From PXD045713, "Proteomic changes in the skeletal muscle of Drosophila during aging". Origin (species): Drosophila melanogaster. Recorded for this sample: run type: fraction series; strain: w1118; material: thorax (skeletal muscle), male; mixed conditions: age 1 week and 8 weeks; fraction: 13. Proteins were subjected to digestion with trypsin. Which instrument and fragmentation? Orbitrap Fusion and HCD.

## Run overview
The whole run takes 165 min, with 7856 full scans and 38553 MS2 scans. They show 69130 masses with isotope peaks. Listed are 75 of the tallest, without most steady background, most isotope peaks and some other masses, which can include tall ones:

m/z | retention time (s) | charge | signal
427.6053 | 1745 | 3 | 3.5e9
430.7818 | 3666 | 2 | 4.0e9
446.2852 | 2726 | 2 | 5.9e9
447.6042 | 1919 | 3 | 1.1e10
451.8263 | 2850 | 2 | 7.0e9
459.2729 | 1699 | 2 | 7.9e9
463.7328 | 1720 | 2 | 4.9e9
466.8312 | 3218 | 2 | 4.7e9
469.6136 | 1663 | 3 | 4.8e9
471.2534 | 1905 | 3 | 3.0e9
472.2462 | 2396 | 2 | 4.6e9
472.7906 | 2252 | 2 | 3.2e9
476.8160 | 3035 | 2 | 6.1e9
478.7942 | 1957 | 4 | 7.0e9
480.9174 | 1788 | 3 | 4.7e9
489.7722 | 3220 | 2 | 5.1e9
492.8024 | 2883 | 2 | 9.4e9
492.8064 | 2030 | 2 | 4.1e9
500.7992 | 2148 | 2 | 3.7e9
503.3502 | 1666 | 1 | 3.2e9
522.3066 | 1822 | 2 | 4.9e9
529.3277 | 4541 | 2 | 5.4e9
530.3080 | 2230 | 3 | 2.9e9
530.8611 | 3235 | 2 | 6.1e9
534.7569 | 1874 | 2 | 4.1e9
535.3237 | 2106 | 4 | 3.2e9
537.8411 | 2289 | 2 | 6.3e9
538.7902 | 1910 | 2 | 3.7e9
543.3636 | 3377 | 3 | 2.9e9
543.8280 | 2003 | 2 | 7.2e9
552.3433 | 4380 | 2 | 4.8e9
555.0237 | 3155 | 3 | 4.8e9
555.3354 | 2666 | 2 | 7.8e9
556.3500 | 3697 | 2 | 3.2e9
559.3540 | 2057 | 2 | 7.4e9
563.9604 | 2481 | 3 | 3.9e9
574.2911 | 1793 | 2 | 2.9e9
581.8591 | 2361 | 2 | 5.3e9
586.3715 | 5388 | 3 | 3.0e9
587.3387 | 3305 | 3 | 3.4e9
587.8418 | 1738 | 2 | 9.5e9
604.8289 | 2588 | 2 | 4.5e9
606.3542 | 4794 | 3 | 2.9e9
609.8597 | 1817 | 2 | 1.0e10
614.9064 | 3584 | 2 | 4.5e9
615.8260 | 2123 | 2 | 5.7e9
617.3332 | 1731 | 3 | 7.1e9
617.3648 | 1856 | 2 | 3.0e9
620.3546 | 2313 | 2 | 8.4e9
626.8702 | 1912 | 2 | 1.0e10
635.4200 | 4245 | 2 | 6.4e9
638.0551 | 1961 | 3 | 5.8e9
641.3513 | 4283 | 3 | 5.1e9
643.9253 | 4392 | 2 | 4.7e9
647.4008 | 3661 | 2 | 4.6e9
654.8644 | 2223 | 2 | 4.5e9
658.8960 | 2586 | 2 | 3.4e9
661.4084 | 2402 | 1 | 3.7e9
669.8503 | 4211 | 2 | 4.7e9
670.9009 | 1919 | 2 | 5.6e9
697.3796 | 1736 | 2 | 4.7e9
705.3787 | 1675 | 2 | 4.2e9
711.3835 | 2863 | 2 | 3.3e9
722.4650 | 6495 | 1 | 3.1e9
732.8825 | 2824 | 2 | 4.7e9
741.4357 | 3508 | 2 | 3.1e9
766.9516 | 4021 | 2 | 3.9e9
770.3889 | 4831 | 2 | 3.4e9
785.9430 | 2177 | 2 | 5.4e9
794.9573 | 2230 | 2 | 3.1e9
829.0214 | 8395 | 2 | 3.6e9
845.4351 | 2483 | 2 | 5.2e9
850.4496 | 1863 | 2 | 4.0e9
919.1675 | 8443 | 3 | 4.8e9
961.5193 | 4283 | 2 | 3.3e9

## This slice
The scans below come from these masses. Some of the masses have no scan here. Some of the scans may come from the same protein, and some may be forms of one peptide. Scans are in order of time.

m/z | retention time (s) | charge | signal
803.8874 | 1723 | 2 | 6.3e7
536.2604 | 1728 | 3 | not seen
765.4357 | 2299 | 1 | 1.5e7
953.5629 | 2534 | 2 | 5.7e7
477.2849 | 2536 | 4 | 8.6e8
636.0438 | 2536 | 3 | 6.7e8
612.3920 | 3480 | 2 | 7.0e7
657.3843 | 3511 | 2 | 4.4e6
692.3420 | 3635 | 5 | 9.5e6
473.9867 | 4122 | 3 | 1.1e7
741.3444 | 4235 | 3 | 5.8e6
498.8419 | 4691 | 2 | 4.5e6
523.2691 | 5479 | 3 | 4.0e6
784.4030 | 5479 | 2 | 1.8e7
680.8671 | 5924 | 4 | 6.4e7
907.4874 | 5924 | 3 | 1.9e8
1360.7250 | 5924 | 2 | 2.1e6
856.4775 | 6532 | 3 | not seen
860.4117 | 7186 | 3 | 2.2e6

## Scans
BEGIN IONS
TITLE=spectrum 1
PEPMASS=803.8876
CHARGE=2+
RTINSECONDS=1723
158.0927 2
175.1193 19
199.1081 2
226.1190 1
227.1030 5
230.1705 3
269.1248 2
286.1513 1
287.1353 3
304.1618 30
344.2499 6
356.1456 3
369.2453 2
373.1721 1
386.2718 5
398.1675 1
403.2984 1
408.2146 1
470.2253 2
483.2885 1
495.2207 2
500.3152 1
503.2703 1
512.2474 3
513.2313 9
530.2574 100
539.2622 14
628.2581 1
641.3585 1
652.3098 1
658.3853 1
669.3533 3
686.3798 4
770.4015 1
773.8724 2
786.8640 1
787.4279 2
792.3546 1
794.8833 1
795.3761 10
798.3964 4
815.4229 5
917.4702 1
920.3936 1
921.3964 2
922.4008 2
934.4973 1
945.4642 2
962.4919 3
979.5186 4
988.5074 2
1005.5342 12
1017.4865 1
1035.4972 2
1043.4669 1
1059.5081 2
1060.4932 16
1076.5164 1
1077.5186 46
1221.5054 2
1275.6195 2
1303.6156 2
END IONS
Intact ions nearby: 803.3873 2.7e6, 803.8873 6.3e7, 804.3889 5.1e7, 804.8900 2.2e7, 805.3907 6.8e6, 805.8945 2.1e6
Fragment assignments:
  175.1193 y1
  304.1618 y2
  530.2574 y4
  792.3546 y6
  921.3964 y7
  1221.5054 y10
  386.2718 b1
  500.3152 b2
  686.3798 b4
  815.4229 b5
  408.2146 b5++
  962.4919 b6
  1077.5186 b7
  539.2622 b7++
  1303.6156 b9
  652.3098 b9++
  158.0927 y1-NH3
  286.1513 y2-H2O
  287.1353 y2-NH3
  512.2474 y4-H2O
  513.2313 y4-NH3
  628.2581 y5-NH3
  483.2885 b2-NH3
  669.3533 b4-NH3
  798.3964 b5-NH3
  945.4642 b6-NH3
  1059.5081 b7-H2O
  1060.4932 b7-NH3
  658.3853 a4
  787.4279 a5
  934.4973 a6
  1275.6195 a9
  794.8833 prec-H2O++
  795.3761 prec-NH3++
  199.1081 internal PE-CO
  227.1030 internal PE
  356.1456 internal PEE
  230.1705 tag ion
Peptide: [TMT6plex]-RNGEEFDPEER
Estimated confidence: high
Close rivals: none found

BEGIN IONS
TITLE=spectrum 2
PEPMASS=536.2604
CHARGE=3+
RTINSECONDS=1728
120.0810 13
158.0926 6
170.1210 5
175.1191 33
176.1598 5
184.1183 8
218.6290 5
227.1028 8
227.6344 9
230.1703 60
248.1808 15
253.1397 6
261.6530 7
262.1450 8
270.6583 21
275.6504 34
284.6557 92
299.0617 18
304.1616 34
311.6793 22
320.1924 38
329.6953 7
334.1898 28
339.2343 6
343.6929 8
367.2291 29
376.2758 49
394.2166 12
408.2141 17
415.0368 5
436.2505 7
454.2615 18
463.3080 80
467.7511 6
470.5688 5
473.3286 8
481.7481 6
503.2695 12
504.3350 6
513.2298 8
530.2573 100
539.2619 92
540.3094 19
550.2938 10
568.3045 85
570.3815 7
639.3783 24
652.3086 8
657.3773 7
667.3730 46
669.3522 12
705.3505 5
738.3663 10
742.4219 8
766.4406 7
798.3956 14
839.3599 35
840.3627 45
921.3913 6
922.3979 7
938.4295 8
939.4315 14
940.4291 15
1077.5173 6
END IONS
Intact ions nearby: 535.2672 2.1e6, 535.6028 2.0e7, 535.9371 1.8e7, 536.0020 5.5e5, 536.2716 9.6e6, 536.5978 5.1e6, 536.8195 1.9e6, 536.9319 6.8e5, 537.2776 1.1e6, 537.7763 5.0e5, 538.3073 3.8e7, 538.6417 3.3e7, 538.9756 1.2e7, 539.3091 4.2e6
The same neutral mass as scan 1, at another charge and at about the same time. Shared peaks include that scan's b5++, b7, b7++, b9++, y1, y2, y4 and y7.
Fragment assignments:
  175.1191 y1
  304.1616 y2
  530.2573 y4
  921.3913 y7
  343.6929 b4++
  408.2141 b5++
  481.7481 b6++
  1077.5173 b7
  539.2619 b7++
  652.3086 b9++
  158.0926 y1-NH3
  513.2298 y4-NH3
  540.3094 b3-NH3
  270.6583 b3-NH3++
  669.3522 b4-NH3
  798.3956 b5-NH3
  120.0810 F immonium
  230.1703 tag ion
Peptide: [TMT6plex]-RNGEEFDPEER
Estimated confidence: high
Close rivals: none found

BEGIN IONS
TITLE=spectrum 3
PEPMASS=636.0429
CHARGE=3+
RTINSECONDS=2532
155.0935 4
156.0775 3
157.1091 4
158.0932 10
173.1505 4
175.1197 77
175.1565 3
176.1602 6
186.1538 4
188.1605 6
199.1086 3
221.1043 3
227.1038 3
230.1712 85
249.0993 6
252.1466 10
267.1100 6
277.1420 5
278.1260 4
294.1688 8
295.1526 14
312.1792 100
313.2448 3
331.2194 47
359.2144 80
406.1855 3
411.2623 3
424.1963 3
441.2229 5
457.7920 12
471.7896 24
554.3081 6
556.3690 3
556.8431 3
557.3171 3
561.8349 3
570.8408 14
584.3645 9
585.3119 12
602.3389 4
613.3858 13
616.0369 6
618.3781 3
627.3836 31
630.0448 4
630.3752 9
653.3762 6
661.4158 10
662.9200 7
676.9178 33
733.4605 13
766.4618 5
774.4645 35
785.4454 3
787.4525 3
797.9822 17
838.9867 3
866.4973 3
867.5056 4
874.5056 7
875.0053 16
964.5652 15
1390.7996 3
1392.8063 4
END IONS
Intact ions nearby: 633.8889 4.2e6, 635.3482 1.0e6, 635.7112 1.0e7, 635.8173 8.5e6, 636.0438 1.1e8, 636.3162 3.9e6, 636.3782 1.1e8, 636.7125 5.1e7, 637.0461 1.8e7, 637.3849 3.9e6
Fragment assignments:
  175.1197 y1
  312.1792 y2
  441.2229 y3
  554.3081 y4
  653.3762 y5
  766.4618 y6
  867.5056 y7
  964.5652 y8
  661.4158 y9++
  774.4645 y11++
  359.2144 b1
  585.3119 b3
  471.7896 b4++
  570.8408 b6++
  627.3836 b7++
  676.9178 b8++
  733.4605 b9++
  797.9822 b10++
  157.1091 y1-H2O
  158.0932 y1-NH3
  294.1688 y2-H2O
  295.1526 y2-NH3
  424.1963 y3-NH3
  561.8349 b6-H2O++
  618.3781 b7-H2O++
  331.2194 a1
  557.3171 a3
  630.0448 prec-H2O+++
  630.3752 prec-NH3+++
  199.1086 internal PT
  227.1038 internal PE
  249.0993 internal EH-H2O
  267.1100 internal EH
  411.2623 internal PTLV
  556.3690 internal K[TMT6plex]PT
  584.3645 internal PEK[TMT6plex]
  230.1712 tag ion
Peptide: [TMT6plex]-EPEK[TMT6plex]PTLVIEHR
Estimated confidence: high
Close rivals: none found

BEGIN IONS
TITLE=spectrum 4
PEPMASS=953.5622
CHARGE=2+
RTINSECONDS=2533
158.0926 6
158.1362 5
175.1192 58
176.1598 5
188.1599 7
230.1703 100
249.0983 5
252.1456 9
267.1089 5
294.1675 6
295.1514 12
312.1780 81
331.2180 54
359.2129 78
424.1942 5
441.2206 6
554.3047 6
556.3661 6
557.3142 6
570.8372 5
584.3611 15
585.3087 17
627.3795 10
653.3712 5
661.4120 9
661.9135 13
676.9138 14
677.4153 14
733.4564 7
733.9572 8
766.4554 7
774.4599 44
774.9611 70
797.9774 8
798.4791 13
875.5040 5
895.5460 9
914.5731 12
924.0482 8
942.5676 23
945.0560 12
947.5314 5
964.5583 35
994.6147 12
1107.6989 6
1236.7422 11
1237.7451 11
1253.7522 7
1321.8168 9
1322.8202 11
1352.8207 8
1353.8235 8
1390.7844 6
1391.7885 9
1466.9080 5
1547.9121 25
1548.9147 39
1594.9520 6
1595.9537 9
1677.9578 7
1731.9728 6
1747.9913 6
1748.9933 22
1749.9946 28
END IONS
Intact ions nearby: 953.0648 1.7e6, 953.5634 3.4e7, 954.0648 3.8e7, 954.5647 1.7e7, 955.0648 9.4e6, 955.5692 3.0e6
Same neutral mass as scan 3, at another charge and at about the same time. Recurring here: scan 3's y2, y3, y4, y5, y6, y8, y9++ and y11++.
Fragment assignments:
  175.1192 y1
  312.1780 y2
  441.2206 y3
  554.3047 y4
  653.3712 y5
  766.4554 y6
  964.5583 y8
  1321.8168 y9
  661.4120 y9++
  1547.9121 y11
  774.4599 y11++
  359.2129 b1
  585.3087 b3
  942.5676 b4
  570.8372 b6++
  1253.7522 b7
  627.3795 b7++
  1352.8207 b8
  676.9138 b8++
  733.4564 b9++
  1594.9520 b10
  797.9774 b10++
  158.0926 y1-NH3
  294.1675 y2-H2O
  295.1514 y2-NH3
  424.1942 y3-NH3
  947.5314 y8-NH3
  331.2180 a1
  557.3142 a3
  914.5731 a4
  945.0560 prec-NH3++
  249.0983 internal EH-H2O
  267.1089 internal EH
  556.3661 internal K[TMT6plex]PT
  584.3611 internal PEK[TMT6plex]
  895.5460 internal PEK[TMT6plex]PTL
  230.1703 tag ion
  661.9135 y9++ iso1
  677.4153 b8++ iso1
  733.9572 b9++ iso1
  774.9611 y11++ iso1
  798.4791 b10++ iso1
  1322.8202 y9 iso1
  1353.8235 b8 iso1
  1548.9147 y11 iso1
  1595.9537 b10 iso1
Peptide: [TMT6plex]-EPEK[TMT6plex]PTLVIEHR
Estimated confidence: high
Close rivals: none found

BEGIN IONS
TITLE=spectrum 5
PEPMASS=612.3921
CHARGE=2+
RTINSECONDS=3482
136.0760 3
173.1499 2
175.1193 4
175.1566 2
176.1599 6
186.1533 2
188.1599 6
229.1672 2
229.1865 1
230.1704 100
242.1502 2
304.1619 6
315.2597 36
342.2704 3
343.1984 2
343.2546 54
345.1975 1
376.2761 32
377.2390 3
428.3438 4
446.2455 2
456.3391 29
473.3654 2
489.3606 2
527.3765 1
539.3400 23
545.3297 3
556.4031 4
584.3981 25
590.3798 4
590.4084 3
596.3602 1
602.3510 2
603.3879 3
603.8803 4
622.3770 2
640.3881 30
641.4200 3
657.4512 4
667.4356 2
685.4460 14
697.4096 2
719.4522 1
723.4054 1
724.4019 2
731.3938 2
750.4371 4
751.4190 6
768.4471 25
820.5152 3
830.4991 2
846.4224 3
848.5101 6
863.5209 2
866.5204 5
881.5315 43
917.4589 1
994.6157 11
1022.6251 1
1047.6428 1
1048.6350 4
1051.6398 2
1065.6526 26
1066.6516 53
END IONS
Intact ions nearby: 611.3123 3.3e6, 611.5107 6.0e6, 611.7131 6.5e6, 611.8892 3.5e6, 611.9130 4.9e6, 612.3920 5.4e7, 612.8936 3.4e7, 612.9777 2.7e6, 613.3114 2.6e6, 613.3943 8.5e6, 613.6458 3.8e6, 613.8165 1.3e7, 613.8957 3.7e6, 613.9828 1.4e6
Fragment assignments:
  376.2761 y1
  539.3400 y2
  640.3881 y3
  697.4096 y4
  768.4471 y5
  881.5315 y6
  343.2546 b1
  456.3391 b2
  527.3765 b3
  584.3981 b4
  685.4460 b5
  848.5101 b6
  622.3770 y3-H2O
  750.4371 y5-H2O
  751.4190 y5-NH3
  863.5209 y6-H2O
  667.4356 b5-H2O
  830.4991 b6-H2O
  315.2597 a1
  428.3438 a2
  556.4031 a4
  657.4512 a5
  820.5152 a6
  603.3879 prec-H2O++
  603.8803 prec-NH3++
  242.1502 internal IAG
  343.1984 internal IAGT
  136.0760 Y immonium
  230.1704 tag ion
Peptide: [TMT6plex]-LIAGTYK[TMT6plex]
Estimated confidence: high
Close rivals: none found

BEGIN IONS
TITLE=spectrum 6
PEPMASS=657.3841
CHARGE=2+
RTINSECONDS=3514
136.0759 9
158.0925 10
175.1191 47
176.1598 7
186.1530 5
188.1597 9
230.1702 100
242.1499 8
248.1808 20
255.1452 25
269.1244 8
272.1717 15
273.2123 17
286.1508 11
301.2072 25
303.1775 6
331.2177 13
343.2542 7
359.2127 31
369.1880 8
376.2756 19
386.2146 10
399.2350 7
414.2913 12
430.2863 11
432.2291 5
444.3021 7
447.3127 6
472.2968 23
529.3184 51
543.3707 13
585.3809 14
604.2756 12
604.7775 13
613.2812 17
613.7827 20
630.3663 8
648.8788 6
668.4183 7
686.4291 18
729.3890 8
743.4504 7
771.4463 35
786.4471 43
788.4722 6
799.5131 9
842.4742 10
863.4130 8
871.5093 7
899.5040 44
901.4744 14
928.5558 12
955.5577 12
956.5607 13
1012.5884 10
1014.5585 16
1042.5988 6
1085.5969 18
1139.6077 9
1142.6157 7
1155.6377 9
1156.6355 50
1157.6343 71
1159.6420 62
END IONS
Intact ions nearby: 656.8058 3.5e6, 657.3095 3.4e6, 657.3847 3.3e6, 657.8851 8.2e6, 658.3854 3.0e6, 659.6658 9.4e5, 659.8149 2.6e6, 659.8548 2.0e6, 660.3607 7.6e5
Fragment assignments:
  175.1191 y1
  272.1717 y2
  386.2146 y3
  729.3890 y6
  842.4742 y7
  955.5577 y8
  359.2127 b1
  472.2968 b2
  585.3809 b3
  686.4291 b4
  799.5131 b5
  928.5558 b6
  1042.5988 b7
  158.0925 y1-NH3
  255.1452 y2-NH3
  369.1880 y3-NH3
  668.4183 b4-H2O
  331.2177 a1
  444.3021 a2
  230.1702 tag ion
  956.5607 y8 iso1
Peptide: [TMT6plex]-EIITLENPR
Estimated confidence: high
Close rivals: none found
Probably mixed in: [TMT6plex]-ALDELQLQR, charge 2, m/z 657.88; its peaks: y2 303.1775, b2 414.2913, b3 529.3184, b5 771.4463, y6 786.4471, b6 899.5040, y7 901.4744, b7 1012.5884, y8 1014.5585

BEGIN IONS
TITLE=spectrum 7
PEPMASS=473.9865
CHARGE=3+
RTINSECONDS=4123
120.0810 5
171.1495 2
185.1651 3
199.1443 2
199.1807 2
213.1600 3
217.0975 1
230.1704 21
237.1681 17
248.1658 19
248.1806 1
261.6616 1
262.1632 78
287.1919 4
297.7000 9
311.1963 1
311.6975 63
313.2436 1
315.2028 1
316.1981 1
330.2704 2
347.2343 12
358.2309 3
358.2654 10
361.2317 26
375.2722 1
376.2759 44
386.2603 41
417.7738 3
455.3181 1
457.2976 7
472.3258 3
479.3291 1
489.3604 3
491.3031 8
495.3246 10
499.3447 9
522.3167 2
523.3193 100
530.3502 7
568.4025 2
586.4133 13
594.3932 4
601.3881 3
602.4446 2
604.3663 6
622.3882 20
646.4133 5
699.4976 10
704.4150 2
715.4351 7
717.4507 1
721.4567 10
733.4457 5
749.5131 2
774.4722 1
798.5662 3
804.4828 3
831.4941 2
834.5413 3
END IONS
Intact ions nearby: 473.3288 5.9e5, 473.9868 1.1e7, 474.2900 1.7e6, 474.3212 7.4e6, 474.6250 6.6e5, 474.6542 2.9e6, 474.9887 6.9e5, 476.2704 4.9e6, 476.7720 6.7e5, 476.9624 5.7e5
Fragment assignments:
  376.2759 y1
  237.1681 y2++
  586.4133 y3
  699.4976 y4
  798.5662 y5
  287.1919 b1
  386.2603 b2
  523.3193 b3
  262.1632 b3++
  622.3882 b4
  311.6975 b4++
  721.4567 b5
  361.2317 b5++
  834.5413 b6
  417.7738 b6++
  455.3181 y2-H2O
  568.4025 y3-H2O
  358.2654 a2
  495.3246 a3
  594.3932 a4
  171.1495 internal VV-CO
  185.1651 internal VL-CO
  199.1443 internal VV
  213.1600 internal VL
  230.1704 tag ion
Peptide: [TMT6plex]-GVHVVLLPK[TMT6plex]
Estimated confidence: high
Close rivals: none found

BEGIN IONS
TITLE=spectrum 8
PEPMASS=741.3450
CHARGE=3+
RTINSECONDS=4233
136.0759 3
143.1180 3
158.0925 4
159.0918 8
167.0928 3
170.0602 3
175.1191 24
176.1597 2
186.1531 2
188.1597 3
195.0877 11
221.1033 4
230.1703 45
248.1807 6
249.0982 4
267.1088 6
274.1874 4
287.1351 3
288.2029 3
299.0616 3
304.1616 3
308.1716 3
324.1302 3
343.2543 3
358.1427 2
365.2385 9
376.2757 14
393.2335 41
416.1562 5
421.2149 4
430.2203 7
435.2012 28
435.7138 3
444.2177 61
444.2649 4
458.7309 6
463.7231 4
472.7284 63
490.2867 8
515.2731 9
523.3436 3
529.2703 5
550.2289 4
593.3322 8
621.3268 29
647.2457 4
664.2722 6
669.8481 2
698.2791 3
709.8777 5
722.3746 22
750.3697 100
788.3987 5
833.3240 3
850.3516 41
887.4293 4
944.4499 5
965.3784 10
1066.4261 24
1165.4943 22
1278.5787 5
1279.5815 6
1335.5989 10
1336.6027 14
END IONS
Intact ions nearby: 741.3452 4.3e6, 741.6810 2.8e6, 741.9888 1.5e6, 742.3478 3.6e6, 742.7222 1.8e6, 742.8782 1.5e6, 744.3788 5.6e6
Fragment assignments:
  175.1191 y1
  304.1616 y2
  435.2012 y3
  550.2289 y4
  664.2722 y5
  850.3516 y6
  965.3784 y7
  1066.4261 y8
  1165.4943 y9
  1278.5787 y10
  1335.5989 y11
  393.2335 b1
  490.2867 b2
  621.3268 b3
  750.3697 b4
  887.4293 b5
  444.2177 b5++
  944.4499 b6
  472.7284 b6++
  529.2703 b7++
  158.0925 y1-NH3
  287.1351 y2-NH3
  647.2457 y5-NH3
  324.1302 y5-NH3++
  833.3240 y6-NH3
  463.7231 b6-H2O++
  365.2385 a1
  593.3322 a3
  722.3746 a4
  167.0928 internal HG-CO
  195.0877 internal HG
  249.0982 internal EH-H2O
  267.1088 internal EH
  308.1716 internal HGI
  358.1427 internal PME
  416.1562 internal DWN
  136.0759 Y immonium
  159.0918 W immonium
  230.1703 tag ion
  1279.5815 y10 iso1
  1336.6027 y11 iso1
Peptide: [TMT6plex]-YPMEHGIVTDWNDMER
Estimated confidence: high
Close rivals: none found

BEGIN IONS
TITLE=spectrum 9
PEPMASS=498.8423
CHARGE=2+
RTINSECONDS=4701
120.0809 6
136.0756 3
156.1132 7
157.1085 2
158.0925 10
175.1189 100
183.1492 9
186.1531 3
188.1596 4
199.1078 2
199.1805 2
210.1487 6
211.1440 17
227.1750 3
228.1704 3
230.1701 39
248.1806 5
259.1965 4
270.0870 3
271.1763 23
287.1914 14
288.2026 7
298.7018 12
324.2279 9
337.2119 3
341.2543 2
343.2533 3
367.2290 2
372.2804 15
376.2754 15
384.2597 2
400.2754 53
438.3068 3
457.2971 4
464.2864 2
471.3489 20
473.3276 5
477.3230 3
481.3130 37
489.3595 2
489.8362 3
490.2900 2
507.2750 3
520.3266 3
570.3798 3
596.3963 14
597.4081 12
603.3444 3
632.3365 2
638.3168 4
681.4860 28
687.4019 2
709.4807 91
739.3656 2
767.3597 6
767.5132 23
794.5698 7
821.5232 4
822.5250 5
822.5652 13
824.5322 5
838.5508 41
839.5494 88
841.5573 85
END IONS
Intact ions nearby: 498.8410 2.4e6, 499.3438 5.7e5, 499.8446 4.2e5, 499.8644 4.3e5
Fragment assignments: none
Peptide: no confident match

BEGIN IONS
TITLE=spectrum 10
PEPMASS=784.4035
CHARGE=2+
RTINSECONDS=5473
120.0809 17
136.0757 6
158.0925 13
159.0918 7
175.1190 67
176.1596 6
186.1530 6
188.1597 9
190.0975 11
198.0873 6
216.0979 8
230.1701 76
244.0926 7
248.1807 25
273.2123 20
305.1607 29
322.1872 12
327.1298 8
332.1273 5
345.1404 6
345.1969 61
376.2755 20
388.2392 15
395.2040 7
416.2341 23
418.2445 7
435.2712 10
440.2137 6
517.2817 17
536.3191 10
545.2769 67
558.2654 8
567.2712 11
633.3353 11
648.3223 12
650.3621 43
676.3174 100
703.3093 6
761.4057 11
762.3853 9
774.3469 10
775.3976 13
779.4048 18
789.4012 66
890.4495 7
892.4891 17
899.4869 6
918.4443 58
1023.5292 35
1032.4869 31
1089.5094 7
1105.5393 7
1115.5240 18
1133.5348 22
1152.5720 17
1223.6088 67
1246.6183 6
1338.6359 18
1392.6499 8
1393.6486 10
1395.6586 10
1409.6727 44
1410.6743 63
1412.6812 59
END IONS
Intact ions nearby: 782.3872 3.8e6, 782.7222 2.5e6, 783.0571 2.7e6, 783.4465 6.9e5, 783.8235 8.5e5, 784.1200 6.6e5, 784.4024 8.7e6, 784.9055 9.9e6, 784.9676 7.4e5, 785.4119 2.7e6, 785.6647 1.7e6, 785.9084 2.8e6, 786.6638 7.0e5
Fragment assignments:
  175.1190 y1
  322.1872 y2
  435.2712 y3
  536.3191 y4
  650.3621 y5
  779.4048 y6
  892.4891 y7
  1023.5292 y8
  1152.5720 y9
  1223.6088 y10
  345.1969 b1
  416.2341 b2
  545.2769 b3
  676.3174 b4
  789.4012 b5
  918.4443 b6
  1032.4869 b7
  1133.5348 b8
  1246.6183 b9
  158.0925 y1-NH3
  305.1607 y2-NH3
  418.2445 y3-NH3
  633.3353 y5-NH3
  762.3853 y6-NH3
  1115.5240 b8-H2O
  388.2392 a2
  517.2817 a3
  648.3223 a4
  761.4057 a5
  890.4495 a6
  1105.5393 a8
  775.3976 prec-H2O++
  198.0873 internal NT-H2O
  216.0979 internal NT
  244.0926 internal EN
  327.1298 internal ENT-H2O
  332.1273 internal AEM
  345.1404 internal ENT
  120.0809 F immonium
  230.1701 tag ion
Peptide: [TMT6plex]-DAEMIENTLFR
Estimated confidence: high
Close rivals: none found

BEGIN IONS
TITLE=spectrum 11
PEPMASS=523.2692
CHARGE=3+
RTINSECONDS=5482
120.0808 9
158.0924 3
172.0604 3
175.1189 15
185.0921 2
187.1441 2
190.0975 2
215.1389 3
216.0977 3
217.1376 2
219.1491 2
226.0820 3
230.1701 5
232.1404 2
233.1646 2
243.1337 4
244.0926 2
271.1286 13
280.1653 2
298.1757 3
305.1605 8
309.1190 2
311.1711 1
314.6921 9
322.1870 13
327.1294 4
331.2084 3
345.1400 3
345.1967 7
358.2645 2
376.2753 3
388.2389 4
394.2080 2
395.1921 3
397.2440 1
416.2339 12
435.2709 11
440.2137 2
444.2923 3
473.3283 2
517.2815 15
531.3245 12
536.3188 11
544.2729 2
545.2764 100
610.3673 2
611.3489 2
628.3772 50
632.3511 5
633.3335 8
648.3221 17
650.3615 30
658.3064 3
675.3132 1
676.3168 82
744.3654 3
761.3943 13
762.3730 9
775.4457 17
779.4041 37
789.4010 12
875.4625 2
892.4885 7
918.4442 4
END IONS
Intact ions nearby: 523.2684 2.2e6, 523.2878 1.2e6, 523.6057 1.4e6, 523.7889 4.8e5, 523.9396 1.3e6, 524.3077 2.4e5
The same neutral mass as scan 10, in a different charge state and at about the same time. Recurring here: scan 10's b6, y1, y2, y3, y4, y5, y6 and y7.
Fragment assignments:
  175.1189 y1
  322.1870 y2
  435.2709 y3
  536.3188 y4
  650.3615 y5
  779.4041 y6
  892.4885 y7
  345.1967 b1
  416.2339 b2
  545.2764 b3
  676.3168 b4
  789.4010 b5
  918.4442 b6
  158.0924 y1-NH3
  305.1605 y2-NH3
  632.3511 y5-H2O
  633.3335 y5-NH3
  761.3943 y6-H2O
  762.3730 y6-NH3
  875.4625 y7-NH3
  658.3064 b4-H2O
  388.2389 a2
  517.2815 a3
  648.3221 a4
  187.1441 internal TL-CO
  215.1389 internal TL
  216.0977 internal NT
  226.0820 internal EN-H2O
  243.1337 internal IE
  244.0926 internal EN
  327.1294 internal ENT-H2O
  345.1400 internal ENT
  120.0808 F immonium
  230.1701 tag ion
Peptide: [TMT6plex]-DAEMIENTLFR
Estimated confidence: high
Close rivals: none found

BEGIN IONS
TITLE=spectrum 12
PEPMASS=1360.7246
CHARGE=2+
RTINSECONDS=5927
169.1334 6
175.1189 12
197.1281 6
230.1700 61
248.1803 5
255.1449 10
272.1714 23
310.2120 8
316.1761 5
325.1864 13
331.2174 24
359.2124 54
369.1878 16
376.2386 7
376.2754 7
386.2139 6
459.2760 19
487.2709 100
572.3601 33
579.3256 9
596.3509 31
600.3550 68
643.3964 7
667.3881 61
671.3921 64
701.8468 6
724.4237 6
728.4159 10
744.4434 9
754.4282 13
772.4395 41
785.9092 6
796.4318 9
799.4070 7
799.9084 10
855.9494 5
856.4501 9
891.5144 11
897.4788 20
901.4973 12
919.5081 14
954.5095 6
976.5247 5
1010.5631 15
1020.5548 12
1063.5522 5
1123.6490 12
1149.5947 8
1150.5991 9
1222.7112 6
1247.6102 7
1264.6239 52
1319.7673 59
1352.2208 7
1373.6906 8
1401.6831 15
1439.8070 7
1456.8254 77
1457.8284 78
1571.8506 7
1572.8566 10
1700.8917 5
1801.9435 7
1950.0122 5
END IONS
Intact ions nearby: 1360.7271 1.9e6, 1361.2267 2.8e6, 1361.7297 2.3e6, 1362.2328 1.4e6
Fragment assignments:
  175.1189 y1
  272.1714 y2
  386.2139 y3
  596.3509 y5
  667.3881 y6
  796.4318 y7
  897.4788 y8
  1010.5631 y9
  1123.6490 y10
  1222.7112 y11
  1319.7673 y12
  1456.8254 y13
  1571.8506 y14
  1700.8917 y15
  1801.9435 y16
  359.2124 b1
  487.2709 b2
  600.3550 b3
  671.3921 b4
  772.4395 b5
  919.5081 b6
  1020.5548 b7
  1149.5947 b8
  1264.6239 b9
  1401.6831 b10
  799.4070 b12++
  855.9494 b13++
  255.1449 y2-NH3
  369.1878 y3-NH3
  579.3256 y5-NH3
  1439.8070 y13-NH3
  754.4282 b5-H2O
  901.4973 b6-H2O
  331.2174 a1
  459.2760 a2
  572.3601 a3
  643.3964 a4
  744.4434 a5
  891.5144 a6
  1373.6906 a10
  1352.2208 prec-NH3++
  169.1334 internal PV-CO
  197.1281 internal PV
  310.2120 internal PVL
  325.1864 internal PLN
  230.1700 tag ion
  799.9084 b12++ iso1
  856.4501 b13++ iso1
  1150.5991 b8 iso1
  1457.8284 y13 iso1
  1572.8566 y14 iso1
Peptide: [TMT6plex]-EQLATFTEDHPVLLTEAPLNPR
Estimated confidence: high
Close rivals: none found

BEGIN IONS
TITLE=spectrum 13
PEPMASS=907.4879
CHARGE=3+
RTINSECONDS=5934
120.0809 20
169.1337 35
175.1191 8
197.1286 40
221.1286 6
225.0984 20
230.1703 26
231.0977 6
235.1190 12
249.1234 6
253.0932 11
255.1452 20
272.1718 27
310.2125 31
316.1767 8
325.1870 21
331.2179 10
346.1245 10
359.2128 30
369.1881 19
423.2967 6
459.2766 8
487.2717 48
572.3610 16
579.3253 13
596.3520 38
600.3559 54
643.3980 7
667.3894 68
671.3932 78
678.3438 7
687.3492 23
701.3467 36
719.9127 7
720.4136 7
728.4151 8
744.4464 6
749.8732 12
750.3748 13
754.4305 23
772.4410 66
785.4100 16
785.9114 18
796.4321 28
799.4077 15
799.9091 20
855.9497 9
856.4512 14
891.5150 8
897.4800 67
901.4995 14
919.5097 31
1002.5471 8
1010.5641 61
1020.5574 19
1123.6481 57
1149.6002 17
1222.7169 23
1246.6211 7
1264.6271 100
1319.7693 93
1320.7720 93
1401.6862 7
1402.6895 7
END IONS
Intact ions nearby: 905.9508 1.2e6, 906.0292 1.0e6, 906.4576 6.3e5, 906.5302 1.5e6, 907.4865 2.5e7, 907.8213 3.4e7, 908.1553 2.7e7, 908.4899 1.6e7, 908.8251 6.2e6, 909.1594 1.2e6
The same neutral mass as scan 12, in a different charge state and at about the same time. Recurring here: scan 12's y5, y6, y7, y8, y9, y10, y11 and y12.
Fragment assignments:
  175.1191 y1
  272.1718 y2
  596.3520 y5
  667.3894 y6
  796.4321 y7
  897.4800 y8
  1010.5641 y9
  1123.6481 y10
  1222.7169 y11
  1319.7693 y12
  359.2128 b1
  487.2717 b2
  600.3559 b3
  671.3932 b4
  772.4410 b5
  919.5097 b6
  1020.5574 b7
  1149.6002 b8
  1264.6271 b9
  1401.6862 b10
  701.3467 b10++
  749.8732 b11++
  799.4077 b12++
  855.9497 b13++
  255.1452 y2-NH3
  369.1881 y3-NH3
  579.3253 y5-NH3
  719.9127 y13-H2O++
  754.4305 b5-H2O
  1002.5471 b7-H2O
  1246.6211 b9-H2O
  331.2179 a1
  459.2766 a2
  572.3610 a3
  643.3980 a4
  744.4464 a5
  891.5150 a6
  169.1337 internal PV-CO
  197.1286 internal PV
  221.1286 internal TF-CO
  225.0984 internal DH-CO
  231.0977 internal TE
  235.1190 internal HP
  249.1234 internal TF
  253.0932 internal DH
  310.2125 internal PVL
  325.1870 internal PLN
  346.1245 internal TED
  423.2967 internal PVLL
  120.0809 F immonium
  230.1703 tag ion
  720.4136 y13-H2O++ iso1
  750.3748 b11++ iso1
  799.9091 b12++ iso1
  856.4512 b13++ iso1
  1320.7720 y12 iso1
  1402.6895 b10 iso1
Peptide: [TMT6plex]-EQLATFTEDHPVLLTEAPLNPR
Estimated confidence: high
Close rivals: none found

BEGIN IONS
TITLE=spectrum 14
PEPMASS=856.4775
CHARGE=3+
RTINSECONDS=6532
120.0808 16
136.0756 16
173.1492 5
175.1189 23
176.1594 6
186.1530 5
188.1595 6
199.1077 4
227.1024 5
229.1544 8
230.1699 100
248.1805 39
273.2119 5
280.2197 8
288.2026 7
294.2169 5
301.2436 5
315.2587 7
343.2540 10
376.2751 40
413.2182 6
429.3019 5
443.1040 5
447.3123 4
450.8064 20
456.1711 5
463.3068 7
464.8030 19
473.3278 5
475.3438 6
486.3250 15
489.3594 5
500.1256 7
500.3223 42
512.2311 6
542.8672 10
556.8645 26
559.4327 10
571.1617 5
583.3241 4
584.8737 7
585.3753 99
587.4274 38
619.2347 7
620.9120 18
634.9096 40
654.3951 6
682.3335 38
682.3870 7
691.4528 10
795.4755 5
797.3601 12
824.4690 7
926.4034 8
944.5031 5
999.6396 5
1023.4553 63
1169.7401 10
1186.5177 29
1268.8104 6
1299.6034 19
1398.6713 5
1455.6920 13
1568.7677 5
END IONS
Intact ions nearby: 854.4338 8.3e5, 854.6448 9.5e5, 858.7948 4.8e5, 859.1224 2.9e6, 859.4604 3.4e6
Fragment assignments:
  175.1189 y1
  682.3335 y5
  797.3601 y6
  926.4034 y7
  1023.4553 y8
  512.2311 y8++
  1186.5177 y9
  1299.6034 y10
  1398.6713 y11
  1455.6920 y12
  1568.7677 y13
  587.4274 b1
  294.2169 b1++
  464.8030 b4++
  999.6396 b5
  500.3223 b5++
  556.8645 b6++
  1169.7401 b7
  585.3753 b7++
  1268.8104 b8
  634.9096 b8++
  691.4528 b9++
  559.4327 a1
  199.1077 internal PE-CO
  227.1024 internal PE
  413.2182 internal PPFA
  456.1711 internal PEDN
  583.3241 internal PPFALG
  619.2347 internal PEDNY
  120.0808 F immonium
  136.0756 Y immonium
  230.1699 tag ion
Peptide: [TMT6plex]-K[TMT6plex]PPFALGVIYPEDNYVMR
Estimated confidence: high
Close rivals: none found

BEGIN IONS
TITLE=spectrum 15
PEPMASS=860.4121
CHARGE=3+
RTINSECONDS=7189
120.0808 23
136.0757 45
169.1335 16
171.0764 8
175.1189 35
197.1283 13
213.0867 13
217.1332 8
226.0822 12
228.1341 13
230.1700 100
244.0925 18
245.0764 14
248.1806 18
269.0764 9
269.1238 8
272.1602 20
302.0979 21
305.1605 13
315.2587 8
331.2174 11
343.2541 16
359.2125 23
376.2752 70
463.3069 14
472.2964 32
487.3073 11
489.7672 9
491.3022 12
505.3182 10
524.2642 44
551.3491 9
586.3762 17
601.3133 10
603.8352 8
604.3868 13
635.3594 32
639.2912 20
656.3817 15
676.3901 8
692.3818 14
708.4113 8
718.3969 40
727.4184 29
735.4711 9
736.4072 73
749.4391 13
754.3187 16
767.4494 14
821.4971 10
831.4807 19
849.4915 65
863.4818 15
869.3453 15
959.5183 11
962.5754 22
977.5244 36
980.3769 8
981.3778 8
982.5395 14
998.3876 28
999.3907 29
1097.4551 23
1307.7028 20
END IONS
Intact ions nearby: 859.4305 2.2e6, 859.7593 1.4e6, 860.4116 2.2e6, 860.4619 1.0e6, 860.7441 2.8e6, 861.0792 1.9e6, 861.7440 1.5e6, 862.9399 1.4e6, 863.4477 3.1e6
Fragment assignments:
  175.1189 y1
  524.2642 y4
  639.2912 y5
  754.3187 y6
  869.3453 y7
  998.3876 y8
  1097.4551 y9
  359.2125 b1
  472.2964 b2
  635.3594 b3
  736.4072 b4
  849.4915 b5
  962.5754 b6
  305.1605 y2-NH3
  980.3769 y8-H2O
  718.3969 b4-H2O
  831.4807 b5-H2O
  331.2174 a1
  708.4113 a4
  821.4971 a5
  226.0822 internal NE-H2O
  228.1341 internal LN
  244.0925 internal NE
  245.0764 internal ED
  302.0979 internal DDA
  120.0808 F immonium
  136.0757 Y immonium
  230.1700 tag ion
  981.3778 y8-H2O iso1
  999.3907 y8 iso1
Peptide: [TMT6plex]-ELYTLLNENYVEDDDAMFR
Estimated confidence: high
Close rivals: none found

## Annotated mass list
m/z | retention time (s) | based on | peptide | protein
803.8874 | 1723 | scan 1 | [TMT6plex]-RNGEEFDPEER | Obsc
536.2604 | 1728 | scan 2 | [TMT6plex]-RNGEEFDPEER | Obsc
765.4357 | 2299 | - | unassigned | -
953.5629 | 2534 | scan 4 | [TMT6plex]-EPEK[TMT6plex]PTLVIEHR | Obsc
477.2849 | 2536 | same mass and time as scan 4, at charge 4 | [TMT6plex]-EPEK[TMT6plex]PTLVIEHR | Obsc
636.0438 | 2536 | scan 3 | [TMT6plex]-EPEK[TMT6plex]PTLVIEHR | Obsc
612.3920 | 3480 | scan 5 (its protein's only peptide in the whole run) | [TMT6plex]-LIAGTYK[TMT6plex] | sowah (rests on one peptide)
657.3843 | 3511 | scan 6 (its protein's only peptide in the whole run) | [TMT6plex]-EIITLENPR | BtbVII (rests on one peptide)
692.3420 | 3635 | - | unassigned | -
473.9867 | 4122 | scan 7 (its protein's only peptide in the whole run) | [TMT6plex]-GVHVVLLPK[TMT6plex] | cbc (rests on one peptide)
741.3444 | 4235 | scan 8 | [TMT6plex]-YPMEHGIVTDWNDMER | Arp1
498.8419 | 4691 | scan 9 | unassigned | -
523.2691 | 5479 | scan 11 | [TMT6plex]-DAEMIENTLFR | Obsc
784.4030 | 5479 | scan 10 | [TMT6plex]-DAEMIENTLFR | Obsc
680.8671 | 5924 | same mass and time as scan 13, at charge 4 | [TMT6plex]-EQLATFTEDHPVLLTEAPLNPR | Arp1
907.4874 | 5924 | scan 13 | [TMT6plex]-EQLATFTEDHPVLLTEAPLNPR | Arp1
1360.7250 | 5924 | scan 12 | [TMT6plex]-EQLATFTEDHPVLLTEAPLNPR | Arp1
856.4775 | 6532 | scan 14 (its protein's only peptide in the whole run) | [TMT6plex]-K[TMT6plex]PPFALGVIYPEDNYVMR | CG11755 (rests on one peptide)
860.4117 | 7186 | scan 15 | [TMT6plex]-ELYTLLNENYVEDDDAMFR | Nmt

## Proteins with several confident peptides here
- Scans 1, 2, 3, 4, 10 and 11: 3 peptides of Protein Obscurin (Obsc, A8DYP0). These scans cover residues 1131-1141, 1243-1253 and 1309-1320 of its 4218 residues.
- Scans 8, 12 and 13: 2 peptides of Actin-related protein 1 (Arp1, P45889). These scans cover residues 73-88 and 97-118 of its 376 residues.